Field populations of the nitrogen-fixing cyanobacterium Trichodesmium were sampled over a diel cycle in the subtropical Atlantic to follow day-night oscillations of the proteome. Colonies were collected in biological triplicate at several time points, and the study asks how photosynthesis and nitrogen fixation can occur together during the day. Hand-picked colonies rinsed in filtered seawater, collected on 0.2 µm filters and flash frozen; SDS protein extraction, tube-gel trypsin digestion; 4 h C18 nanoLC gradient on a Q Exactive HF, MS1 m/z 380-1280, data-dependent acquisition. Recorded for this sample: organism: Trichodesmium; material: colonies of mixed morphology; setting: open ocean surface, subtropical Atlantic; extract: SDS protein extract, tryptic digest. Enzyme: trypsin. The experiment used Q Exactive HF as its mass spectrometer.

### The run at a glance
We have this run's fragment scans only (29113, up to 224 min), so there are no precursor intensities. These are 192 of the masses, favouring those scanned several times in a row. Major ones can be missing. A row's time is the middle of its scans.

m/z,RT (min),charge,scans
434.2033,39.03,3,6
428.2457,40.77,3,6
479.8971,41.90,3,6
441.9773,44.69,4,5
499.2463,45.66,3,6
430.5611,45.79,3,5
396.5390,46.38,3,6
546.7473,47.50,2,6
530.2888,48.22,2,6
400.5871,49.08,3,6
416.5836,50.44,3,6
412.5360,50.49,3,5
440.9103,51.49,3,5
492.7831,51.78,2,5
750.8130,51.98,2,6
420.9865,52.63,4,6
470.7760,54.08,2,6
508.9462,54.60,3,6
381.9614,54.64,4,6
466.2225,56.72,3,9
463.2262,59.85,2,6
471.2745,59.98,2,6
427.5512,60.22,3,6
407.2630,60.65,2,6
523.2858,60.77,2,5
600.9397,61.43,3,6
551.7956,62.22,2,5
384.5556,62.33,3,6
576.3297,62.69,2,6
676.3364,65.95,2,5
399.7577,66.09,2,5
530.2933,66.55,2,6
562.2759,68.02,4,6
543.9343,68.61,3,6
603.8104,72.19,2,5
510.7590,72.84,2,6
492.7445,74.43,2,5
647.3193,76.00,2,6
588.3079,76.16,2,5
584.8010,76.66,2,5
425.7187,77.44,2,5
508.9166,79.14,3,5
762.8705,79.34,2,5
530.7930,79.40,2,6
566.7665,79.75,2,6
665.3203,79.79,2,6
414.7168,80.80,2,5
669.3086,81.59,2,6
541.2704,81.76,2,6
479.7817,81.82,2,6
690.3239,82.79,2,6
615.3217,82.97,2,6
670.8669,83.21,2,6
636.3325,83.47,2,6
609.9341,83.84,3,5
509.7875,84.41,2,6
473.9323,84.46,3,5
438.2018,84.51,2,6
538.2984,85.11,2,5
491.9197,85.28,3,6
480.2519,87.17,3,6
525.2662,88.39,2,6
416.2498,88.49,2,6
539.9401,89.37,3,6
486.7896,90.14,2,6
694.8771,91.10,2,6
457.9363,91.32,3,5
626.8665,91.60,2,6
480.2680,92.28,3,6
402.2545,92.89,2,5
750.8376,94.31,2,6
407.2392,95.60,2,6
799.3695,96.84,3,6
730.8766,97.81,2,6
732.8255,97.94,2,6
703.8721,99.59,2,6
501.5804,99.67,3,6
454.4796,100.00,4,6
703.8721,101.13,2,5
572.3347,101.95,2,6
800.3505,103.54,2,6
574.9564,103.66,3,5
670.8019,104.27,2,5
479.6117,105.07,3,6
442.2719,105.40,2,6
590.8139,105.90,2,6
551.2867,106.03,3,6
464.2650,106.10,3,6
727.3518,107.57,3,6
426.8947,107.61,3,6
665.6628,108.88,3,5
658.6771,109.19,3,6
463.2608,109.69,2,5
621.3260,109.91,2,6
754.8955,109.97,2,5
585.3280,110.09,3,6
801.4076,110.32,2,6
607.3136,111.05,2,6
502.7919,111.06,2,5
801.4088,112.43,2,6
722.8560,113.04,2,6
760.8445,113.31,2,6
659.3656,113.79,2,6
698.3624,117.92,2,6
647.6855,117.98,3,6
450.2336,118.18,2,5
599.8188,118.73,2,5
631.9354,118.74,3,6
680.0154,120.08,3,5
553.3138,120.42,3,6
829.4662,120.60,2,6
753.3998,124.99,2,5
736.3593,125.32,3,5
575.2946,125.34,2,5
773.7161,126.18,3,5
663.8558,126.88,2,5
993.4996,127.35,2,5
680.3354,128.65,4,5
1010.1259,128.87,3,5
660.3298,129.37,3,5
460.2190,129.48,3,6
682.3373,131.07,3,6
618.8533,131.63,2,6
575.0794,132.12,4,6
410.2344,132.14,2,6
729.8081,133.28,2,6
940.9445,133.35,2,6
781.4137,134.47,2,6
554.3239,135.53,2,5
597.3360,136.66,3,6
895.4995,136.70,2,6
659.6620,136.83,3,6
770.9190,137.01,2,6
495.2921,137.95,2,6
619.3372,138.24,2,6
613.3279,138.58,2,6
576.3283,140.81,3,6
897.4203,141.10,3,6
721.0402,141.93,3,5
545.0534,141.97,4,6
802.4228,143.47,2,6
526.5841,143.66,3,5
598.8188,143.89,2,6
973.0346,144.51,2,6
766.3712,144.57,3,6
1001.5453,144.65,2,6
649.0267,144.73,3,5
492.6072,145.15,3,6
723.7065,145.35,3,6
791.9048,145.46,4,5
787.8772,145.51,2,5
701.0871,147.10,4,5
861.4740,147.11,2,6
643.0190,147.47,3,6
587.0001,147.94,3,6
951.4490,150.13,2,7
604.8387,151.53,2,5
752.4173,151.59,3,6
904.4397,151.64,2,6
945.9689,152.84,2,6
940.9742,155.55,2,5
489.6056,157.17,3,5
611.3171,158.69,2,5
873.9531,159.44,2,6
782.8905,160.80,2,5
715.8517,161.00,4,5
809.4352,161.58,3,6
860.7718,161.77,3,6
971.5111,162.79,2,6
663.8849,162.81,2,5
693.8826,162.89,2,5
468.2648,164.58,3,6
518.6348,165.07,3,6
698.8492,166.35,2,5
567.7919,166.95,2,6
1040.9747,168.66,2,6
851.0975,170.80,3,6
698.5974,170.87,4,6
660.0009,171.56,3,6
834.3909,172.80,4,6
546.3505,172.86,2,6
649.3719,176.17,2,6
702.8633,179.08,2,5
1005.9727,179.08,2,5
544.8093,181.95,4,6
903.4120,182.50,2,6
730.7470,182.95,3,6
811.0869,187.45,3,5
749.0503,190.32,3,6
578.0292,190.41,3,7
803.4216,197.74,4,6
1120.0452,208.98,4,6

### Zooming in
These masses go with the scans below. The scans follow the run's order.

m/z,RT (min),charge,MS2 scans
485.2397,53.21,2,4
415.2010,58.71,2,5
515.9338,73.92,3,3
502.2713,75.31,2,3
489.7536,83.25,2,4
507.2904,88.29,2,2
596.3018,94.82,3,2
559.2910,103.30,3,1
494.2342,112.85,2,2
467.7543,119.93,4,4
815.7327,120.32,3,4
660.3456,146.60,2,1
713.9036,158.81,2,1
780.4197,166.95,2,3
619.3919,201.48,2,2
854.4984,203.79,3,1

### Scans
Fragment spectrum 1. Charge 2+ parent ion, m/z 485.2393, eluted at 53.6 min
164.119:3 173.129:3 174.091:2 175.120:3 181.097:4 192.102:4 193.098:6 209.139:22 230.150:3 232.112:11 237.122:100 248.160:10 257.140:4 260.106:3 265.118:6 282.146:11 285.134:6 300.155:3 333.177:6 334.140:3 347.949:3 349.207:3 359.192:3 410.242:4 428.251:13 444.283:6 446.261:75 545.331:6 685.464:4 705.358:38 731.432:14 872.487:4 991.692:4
Assigned peaks: none
Interpretation: no confident match

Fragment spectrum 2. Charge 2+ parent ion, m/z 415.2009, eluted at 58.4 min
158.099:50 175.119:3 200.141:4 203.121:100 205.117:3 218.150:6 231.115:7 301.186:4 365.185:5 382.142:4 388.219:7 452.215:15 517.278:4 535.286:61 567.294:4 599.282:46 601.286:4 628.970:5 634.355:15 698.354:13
Assigned peaks: 200.141 is y2-18 | 203.121 is a2 | 218.150 is y2 | 231.115 is b2 | 301.186 is y3-64 | 365.185 is y3 | 382.142 is internal FSM(+15.99) | 388.219 is y4-64 | 452.215 is y4 | 535.286 is y5-64 | 599.282 is y5 | 634.355 is y6-64 | 698.354 is y6
Interpretation: MVFSM(+15.99)AK
Probability correct: 98%

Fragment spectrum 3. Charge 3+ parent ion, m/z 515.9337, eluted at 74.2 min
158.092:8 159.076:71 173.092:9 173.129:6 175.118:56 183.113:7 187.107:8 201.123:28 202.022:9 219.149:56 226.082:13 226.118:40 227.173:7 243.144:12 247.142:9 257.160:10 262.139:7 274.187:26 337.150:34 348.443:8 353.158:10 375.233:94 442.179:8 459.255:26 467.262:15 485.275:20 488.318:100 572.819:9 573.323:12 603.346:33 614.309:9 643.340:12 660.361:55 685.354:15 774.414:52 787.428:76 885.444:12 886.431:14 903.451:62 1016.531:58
Assigned peaks: 158.092 is y1-17 | 159.076 is b2 | 173.129 is internal TV-28 | 175.118 is y1 | 183.113 is internal TV-18 | 201.123 is internal TV | 243.144 is internal NK | 257.160 is y2-17 | 274.187 is y2 | 375.233 is y3 | 488.318 is y4 | 572.819 is y10(2+) | 573.323 is y10(2+) M+1 | 603.346 is y5 | 643.340 is b6 | 660.361 is y6 | 685.354 is y12-18(2+) | 774.414 is y7 | 885.444 is y8-18 | 886.431 is b8 | 903.451 is y8 | 1016.531 is y9
Interpretation: SAENKLENGDITVR
Probability correct: 99%

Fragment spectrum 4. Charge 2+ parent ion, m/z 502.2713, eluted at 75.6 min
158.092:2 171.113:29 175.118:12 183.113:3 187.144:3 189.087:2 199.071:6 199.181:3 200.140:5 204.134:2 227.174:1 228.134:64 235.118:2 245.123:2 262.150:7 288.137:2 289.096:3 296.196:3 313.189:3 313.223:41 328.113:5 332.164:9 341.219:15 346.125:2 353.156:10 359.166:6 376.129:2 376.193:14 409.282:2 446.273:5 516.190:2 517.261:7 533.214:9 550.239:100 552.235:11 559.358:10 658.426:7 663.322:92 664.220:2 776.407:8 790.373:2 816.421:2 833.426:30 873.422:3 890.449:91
Assigned peaks: 158.092 is y1-17 | 171.113 is b2 | 175.118 is y1 | 199.181 is internal LI-28 | 200.140 is a3 | 227.174 is internal LI | 228.134 is b3 | 245.123 is y2-17 | 262.150 is y2 | 288.137 is internal IC(+71.04) | 289.096 is internal C(+71.04)N | 313.223 is a4 | 332.164 is y5(2+) | 341.219 is b4 | 359.166 is y3-17 | 376.129 is internal C(+71.04)NS | 376.193 is y3 | 533.214 is y4-17 | 550.239 is y4 | 663.322 is y5 | 776.407 is y6 | 833.426 is y7 | 873.422 is y8-17 | 890.449 is y8
Interpretation: LGGLIC(+71.04)NSR
Probability correct: 90%

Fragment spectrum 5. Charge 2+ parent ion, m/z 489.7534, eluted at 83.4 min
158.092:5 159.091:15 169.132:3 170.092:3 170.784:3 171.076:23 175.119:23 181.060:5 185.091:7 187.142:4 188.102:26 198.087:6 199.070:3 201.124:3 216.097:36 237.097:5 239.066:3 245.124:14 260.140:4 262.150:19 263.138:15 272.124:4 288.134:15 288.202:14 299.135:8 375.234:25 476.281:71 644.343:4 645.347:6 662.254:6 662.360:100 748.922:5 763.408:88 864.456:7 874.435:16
Assigned peaks: none
Interpretation: unidentified

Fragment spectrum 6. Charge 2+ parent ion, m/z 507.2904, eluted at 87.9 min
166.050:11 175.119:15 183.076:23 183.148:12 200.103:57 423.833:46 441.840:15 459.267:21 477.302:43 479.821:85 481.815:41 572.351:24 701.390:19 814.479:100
Assigned peaks: 175.119 is y1 | 183.076 is b2-17 | 200.103 is b2 | 459.267 is y4 | 572.351 is y5 | 701.390 is y6 | 814.479 is y7
Interpretation: AQLELGQVR
Probability correct: 99%

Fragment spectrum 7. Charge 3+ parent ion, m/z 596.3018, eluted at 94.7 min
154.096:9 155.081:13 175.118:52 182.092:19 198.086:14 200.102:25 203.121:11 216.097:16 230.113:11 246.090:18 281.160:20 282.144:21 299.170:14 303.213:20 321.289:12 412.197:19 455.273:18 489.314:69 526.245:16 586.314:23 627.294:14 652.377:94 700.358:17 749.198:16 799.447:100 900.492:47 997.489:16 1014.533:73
Assigned peaks: 175.118 is y1 | 182.092 is b2-18 | 198.086 is internal NT-18 | 200.102 is b2 | 216.097 is internal NT | 230.113 is internal TQ | 246.090 is internal MN | 281.160 is b3-18 | 282.144 is b3-17 | 299.170 is b3 | 303.213 is y2 | 412.197 is b4-18 | 489.314 is y4 | 526.245 is b5-18 | 627.294 is b6-18 | 652.377 is y5 | 799.447 is y6 | 900.492 is y7 | 1014.533 is y8
Interpretation: QAVMNTQNTFYSVKR
Probability correct: 99%

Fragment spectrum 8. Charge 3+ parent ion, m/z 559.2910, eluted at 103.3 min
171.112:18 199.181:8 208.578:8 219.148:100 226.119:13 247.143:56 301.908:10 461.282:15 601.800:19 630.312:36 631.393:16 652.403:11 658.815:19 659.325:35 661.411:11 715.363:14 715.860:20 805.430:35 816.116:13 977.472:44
Assigned peaks: 171.112 is internal IG | 219.148 is a2 | 226.119 is internal PQ | 247.143 is b2 | 461.282 is y4 | 601.800 is y11(2+) | 630.312 is y12(2+) | 631.393 is y6 | 658.815 is y13(2+) | 715.363 is y14(2+) | 715.860 is y14(2+) M+1 | 805.430 is y7 | 977.472 is y9
Interpretation: FVIGGPQGDC(+71.04)GLTGRK
Probability correct: 90%

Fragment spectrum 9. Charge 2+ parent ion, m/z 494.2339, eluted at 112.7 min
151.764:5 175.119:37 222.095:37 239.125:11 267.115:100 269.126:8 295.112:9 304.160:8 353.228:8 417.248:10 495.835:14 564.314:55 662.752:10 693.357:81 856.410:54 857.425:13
Assigned peaks: 175.119 is y1 | 267.115 is a2 | 295.112 is b2 | 304.160 is y2 | 417.248 is y3 | 564.314 is y4 | 693.357 is y5 | 856.410 is y6
Interpretation: MYEFIER
Probability correct: 99%

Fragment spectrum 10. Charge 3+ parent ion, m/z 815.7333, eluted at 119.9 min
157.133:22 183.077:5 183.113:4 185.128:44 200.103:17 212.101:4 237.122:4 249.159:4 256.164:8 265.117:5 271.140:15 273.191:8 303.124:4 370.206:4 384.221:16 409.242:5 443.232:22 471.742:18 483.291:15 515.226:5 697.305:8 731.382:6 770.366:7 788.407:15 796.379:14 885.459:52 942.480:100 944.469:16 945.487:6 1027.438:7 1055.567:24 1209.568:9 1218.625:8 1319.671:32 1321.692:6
Assigned peaks: 157.133 is a2 | 185.128 is b2 | 200.103 is internal AQ | 212.101 is internal GPG | 237.122 is internal TY-28 | 256.164 is b3 | 265.117 is internal TY | 271.140 is internal AAQ | 370.206 is internal AAQV | 384.221 is b4 | 409.242 is y3 | 443.232 is y9(2+) | 471.742 is y10(2+) | 483.291 is b5 | 731.382 is y7 | 770.366 is b8 | 788.407 is y8 | 885.459 is y9 | 942.480 is y10 | 1027.438 is b10 | 1055.567 is y11 | 1209.568 is b12-18 | 1218.625 is y12 | 1319.671 is y13
Interpretation: IAAQVDDGPC(+57.02)VTYIGPGGAGHYVK
Probability correct: 98%

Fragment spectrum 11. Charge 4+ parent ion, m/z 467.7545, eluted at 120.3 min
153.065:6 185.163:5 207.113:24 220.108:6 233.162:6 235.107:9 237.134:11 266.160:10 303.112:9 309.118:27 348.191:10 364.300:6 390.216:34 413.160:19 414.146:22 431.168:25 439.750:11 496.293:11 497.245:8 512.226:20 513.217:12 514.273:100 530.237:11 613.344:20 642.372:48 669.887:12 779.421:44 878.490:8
Assigned peaks: 207.113 is internal SF-28 | 235.107 is internal SF | 237.134 is internal VH | 266.160 is internal HK | 303.112 is b2 | 348.191 is internal LSF | 390.216 is y6(2+) | 413.160 is b3-18 | 414.146 is b3-17 | 431.168 is b3 | 439.750 is y7(2+) | 496.293 is y8(2+) | 497.245 is y4-17 | 512.226 is b4-18 | 513.217 is b4-17 | 514.273 is y4 | 530.237 is b4 | 613.344 is y10(2+) | 642.372 is y5 | 669.887 is y11(2+) | 779.421 is y6 | 878.490 is y7
Interpretation: QC(+71.04)QVLSFIVHKPNQR
Probability correct: 75%
Alternatives: anything else (25%)

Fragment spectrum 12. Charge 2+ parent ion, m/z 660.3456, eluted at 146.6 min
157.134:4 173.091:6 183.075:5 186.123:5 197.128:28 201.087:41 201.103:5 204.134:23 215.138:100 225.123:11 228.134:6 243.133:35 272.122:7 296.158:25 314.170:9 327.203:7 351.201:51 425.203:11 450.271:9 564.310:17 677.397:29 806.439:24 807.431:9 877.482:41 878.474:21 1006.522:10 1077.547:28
Assigned peaks: 173.091 is internal AE-28 | 183.075 is internal AE-18 | 186.123 is y2-18 | 201.087 is internal AE | 204.134 is y2 | 215.138 is a2 | 225.123 is b2-18 | 228.134 is internal LN | 243.133 is b2 | 272.122 is internal AEA | 296.158 is b3-18 | 314.170 is b3 | 327.203 is internal LNV | 351.201 is y3 | 425.203 is b4-18 | 450.271 is y4 | 564.310 is y5 | 677.397 is y6 | 806.439 is y7 | 877.482 is y8 | 1006.522 is y9 | 1077.547 is y10
Interpretation: ELAEAELNVFGK
Probability correct: 99%

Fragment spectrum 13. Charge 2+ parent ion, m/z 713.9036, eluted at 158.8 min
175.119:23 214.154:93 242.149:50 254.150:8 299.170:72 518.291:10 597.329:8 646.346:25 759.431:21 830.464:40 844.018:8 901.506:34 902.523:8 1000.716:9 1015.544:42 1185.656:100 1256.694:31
Assigned peaks: 175.119 is y1 | 214.154 is a2 | 242.149 is b2 | 299.170 is b3 | 518.291 is y4 | 597.329 is b6 | 646.346 is y5 | 759.431 is y6 | 830.464 is y7 | 901.506 is y8 | 1015.544 is y9 | 1185.656 is y11 | 1256.694 is y12
Interpretation: (+57.02)-LAGLNAAIQTIER
Probability correct: 80%
Alternatives: anything else (20%)

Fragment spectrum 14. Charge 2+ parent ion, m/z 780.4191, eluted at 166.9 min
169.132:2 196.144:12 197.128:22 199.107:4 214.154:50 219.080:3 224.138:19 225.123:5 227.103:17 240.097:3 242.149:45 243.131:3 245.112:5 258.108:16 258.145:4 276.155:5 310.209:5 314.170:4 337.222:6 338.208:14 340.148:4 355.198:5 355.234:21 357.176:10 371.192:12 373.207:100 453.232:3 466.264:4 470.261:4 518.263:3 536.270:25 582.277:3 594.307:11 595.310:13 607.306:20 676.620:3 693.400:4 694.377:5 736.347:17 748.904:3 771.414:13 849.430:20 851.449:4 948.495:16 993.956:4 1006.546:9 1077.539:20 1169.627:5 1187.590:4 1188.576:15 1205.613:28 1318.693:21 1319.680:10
Assigned peaks: 199.107 is internal PE-28 | 214.154 is a2 | 224.138 is b2-18 | 225.123 is b2-17 | 227.103 is internal PE | 240.097 is internal QE-18 | 242.149 is b2 | 243.131 is internal LE | 258.108 is internal QE | 258.145 is y2-18 | 276.155 is y2 | 314.170 is internal LEA | 337.222 is b3-18 | 338.208 is b3-17 | 355.198 is y3-18 | 355.234 is b3 | 357.176 is internal QEV | 371.192 is internal IQE | 373.207 is y3 | 466.264 is b4-17 | 470.261 is internal IQEV | 518.263 is y4-18 | 536.270 is y4 | 594.307 is y10-18(2+) | 595.310 is b5-17 | 607.306 is y5 | 693.400 is b6-18 | 694.377 is b6-17 | 736.347 is y6 | 771.414 is prec-18(2+) | 849.430 is y7 | 948.495 is y8 | 1006.546 is b9-18 | 1077.539 is y9 | 1169.627 is b10-18 | 1187.590 is y10-18 | 1188.576 is y10-17 | 1205.613 is y10 | 1318.693 is y11
Interpretation: QLIQEVLEAYPEK
Probability correct: 99%

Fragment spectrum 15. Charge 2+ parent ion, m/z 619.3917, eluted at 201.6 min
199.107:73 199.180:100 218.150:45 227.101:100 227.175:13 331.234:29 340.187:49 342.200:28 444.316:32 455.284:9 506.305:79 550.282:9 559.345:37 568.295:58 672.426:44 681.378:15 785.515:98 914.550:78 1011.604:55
Assigned peaks: 199.107 is internal PE-28 | 199.180 is a2 | 218.150 is y2 | 227.101 is internal PE | 227.175 is b2 | 331.234 is y3 | 340.187 is internal LPE | 342.200 is internal LLD | 444.316 is y4 | 455.284 is internal LLDI | 506.305 is y9(2+) | 559.345 is y5 | 568.295 is internal PELLD | 672.426 is y6 | 681.378 is internal PELLDI | 785.515 is y7 | 914.550 is y8 | 1011.604 is y9
Interpretation: LLPELLDILAK
Probability correct: 99%

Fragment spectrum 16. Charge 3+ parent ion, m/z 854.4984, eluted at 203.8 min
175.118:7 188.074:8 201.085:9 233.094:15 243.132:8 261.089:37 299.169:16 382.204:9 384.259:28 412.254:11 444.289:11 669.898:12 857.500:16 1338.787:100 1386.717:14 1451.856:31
Assigned peaks: 175.118 is y1 | 243.132 is internal LE | 299.169 is b4 | 384.259 is a5 | 412.254 is b5 | 444.289 is y4 | 669.898 is y12(2+) | 857.500 is y7 | 1338.787 is y12 | 1451.856 is y13
Interpretation: AGLGLLEGAQTVLPLASIYHLGLVR
Probability correct: 45%
Alternatives: AGLGLLEGAQTVLPLASIYHLGIVR (45%)

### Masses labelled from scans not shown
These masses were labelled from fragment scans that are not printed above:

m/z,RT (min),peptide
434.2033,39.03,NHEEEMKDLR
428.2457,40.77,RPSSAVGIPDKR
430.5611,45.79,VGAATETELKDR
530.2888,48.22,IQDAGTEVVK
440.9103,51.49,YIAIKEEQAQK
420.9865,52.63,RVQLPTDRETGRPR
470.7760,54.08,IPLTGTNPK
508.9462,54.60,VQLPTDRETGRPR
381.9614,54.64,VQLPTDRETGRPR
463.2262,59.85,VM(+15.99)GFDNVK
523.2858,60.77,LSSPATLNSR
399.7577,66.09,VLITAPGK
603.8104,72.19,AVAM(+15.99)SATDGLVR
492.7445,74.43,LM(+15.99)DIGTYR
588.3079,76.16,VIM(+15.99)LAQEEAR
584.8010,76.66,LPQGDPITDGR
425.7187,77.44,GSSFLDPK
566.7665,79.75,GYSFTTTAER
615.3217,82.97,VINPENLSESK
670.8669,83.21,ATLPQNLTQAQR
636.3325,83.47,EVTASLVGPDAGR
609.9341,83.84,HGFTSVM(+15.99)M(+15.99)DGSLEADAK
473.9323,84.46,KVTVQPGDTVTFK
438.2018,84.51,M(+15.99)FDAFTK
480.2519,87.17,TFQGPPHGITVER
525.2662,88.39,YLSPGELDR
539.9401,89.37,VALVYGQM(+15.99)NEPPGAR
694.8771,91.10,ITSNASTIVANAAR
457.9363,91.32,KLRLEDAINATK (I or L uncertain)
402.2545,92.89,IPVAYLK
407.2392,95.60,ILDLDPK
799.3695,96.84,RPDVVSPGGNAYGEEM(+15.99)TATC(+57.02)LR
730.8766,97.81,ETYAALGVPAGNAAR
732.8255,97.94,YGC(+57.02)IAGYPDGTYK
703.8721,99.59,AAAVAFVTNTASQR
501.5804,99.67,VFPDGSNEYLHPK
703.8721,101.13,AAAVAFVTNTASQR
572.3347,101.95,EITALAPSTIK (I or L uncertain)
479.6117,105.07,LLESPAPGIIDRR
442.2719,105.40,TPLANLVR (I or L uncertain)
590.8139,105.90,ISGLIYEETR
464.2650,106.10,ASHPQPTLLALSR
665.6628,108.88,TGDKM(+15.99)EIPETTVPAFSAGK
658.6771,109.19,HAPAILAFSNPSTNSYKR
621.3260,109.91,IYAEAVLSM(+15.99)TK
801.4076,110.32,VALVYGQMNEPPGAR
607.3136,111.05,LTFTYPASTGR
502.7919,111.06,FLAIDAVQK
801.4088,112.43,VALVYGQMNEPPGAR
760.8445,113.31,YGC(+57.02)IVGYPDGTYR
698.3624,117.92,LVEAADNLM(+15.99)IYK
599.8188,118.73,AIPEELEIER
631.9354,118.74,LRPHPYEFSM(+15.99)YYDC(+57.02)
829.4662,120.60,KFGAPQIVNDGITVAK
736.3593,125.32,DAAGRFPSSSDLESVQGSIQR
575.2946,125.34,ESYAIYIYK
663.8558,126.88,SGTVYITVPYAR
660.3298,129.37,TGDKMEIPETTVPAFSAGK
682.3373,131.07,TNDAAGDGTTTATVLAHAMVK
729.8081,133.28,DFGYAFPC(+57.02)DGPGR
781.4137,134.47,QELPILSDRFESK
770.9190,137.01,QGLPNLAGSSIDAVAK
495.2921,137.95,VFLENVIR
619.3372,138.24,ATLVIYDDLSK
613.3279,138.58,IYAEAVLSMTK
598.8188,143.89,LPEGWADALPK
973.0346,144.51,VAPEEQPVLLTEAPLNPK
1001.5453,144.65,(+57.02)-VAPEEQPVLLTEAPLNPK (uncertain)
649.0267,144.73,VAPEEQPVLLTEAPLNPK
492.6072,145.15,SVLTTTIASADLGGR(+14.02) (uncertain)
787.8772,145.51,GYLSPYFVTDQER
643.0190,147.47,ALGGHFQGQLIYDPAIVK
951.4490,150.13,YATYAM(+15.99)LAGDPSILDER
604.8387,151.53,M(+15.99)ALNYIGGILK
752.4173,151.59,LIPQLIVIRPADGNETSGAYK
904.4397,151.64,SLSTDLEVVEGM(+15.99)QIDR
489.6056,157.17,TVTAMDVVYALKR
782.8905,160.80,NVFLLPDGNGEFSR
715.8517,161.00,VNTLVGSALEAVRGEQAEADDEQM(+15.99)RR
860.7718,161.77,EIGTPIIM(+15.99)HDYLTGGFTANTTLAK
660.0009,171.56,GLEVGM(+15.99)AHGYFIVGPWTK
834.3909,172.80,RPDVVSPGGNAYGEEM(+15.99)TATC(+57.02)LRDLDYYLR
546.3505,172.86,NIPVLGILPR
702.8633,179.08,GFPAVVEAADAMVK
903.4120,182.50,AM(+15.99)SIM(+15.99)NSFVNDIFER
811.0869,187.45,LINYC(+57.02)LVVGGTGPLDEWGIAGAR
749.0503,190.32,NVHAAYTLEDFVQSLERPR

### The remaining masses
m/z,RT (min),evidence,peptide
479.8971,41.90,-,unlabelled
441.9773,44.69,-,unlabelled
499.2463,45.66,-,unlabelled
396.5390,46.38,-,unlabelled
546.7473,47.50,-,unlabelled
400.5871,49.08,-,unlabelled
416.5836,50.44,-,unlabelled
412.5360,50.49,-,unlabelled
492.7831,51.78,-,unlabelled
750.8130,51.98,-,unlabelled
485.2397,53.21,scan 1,unlabelled
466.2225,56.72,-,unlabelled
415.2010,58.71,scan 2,MVFSM(+15.99)AK
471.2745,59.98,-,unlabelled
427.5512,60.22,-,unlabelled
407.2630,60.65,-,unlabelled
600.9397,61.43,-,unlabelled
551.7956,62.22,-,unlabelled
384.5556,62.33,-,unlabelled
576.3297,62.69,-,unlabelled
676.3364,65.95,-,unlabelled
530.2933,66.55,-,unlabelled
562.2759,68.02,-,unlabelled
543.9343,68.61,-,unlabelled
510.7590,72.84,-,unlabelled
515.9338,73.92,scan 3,SAENKLENGDITVR
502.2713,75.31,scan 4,LGGLIC(+71.04)NSR
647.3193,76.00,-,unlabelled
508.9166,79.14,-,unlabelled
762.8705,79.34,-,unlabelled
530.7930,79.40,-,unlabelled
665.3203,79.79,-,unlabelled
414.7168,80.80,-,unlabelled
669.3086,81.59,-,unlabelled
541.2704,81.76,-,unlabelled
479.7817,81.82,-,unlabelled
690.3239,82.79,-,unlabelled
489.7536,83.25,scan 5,unlabelled
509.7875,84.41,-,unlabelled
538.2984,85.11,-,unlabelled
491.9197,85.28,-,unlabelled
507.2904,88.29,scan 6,AQLELGQVR
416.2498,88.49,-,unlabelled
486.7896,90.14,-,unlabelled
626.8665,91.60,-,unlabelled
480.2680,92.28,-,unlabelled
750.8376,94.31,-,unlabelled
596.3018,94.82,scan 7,QAVMNTQNTFYSVKR
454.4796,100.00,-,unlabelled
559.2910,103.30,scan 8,FVIGGPQGDC(+71.04)GLTGRK
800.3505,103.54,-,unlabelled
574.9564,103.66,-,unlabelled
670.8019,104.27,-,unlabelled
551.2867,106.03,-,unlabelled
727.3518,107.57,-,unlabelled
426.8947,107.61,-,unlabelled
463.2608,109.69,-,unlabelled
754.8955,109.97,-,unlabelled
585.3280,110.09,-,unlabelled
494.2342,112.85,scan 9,MYEFIER
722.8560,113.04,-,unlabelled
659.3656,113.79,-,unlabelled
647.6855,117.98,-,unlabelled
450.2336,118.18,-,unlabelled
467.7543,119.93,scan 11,QC(+71.04)QVLSFIVHKPNQR (uncertain)
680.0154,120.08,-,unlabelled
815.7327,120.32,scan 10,IAAQVDDGPC(+57.02)VTYIGPGGAGHYVK
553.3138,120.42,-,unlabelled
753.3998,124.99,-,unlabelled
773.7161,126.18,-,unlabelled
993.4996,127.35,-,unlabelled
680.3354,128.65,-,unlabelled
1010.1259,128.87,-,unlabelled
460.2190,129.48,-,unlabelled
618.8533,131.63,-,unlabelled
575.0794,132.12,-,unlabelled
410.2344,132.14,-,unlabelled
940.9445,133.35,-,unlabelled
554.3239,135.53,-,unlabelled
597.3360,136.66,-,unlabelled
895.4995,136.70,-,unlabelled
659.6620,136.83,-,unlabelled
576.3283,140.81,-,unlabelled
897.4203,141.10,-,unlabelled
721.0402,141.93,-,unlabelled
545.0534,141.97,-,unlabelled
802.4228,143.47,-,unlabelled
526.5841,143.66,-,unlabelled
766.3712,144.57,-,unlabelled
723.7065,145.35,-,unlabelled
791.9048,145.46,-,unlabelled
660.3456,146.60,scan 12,ELAEAELNVFGK
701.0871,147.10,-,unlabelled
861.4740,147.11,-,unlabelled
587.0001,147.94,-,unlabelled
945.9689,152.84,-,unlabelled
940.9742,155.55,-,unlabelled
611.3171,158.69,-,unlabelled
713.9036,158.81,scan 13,(+57.02)-LAGLNAAIQTIER (uncertain)
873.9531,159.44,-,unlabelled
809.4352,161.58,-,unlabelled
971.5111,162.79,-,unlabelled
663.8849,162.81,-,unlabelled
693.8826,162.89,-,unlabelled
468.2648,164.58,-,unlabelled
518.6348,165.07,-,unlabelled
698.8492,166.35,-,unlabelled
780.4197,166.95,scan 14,QLIQEVLEAYPEK
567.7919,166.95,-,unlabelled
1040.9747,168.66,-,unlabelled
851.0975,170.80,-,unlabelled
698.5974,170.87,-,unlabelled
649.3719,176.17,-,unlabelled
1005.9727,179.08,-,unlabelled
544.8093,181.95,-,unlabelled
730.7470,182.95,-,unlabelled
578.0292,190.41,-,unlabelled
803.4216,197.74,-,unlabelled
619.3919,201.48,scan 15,LLPELLDILAK
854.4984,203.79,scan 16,AGLGLLEGAQTVLPLASIYHLGLVR (I or L uncertain)
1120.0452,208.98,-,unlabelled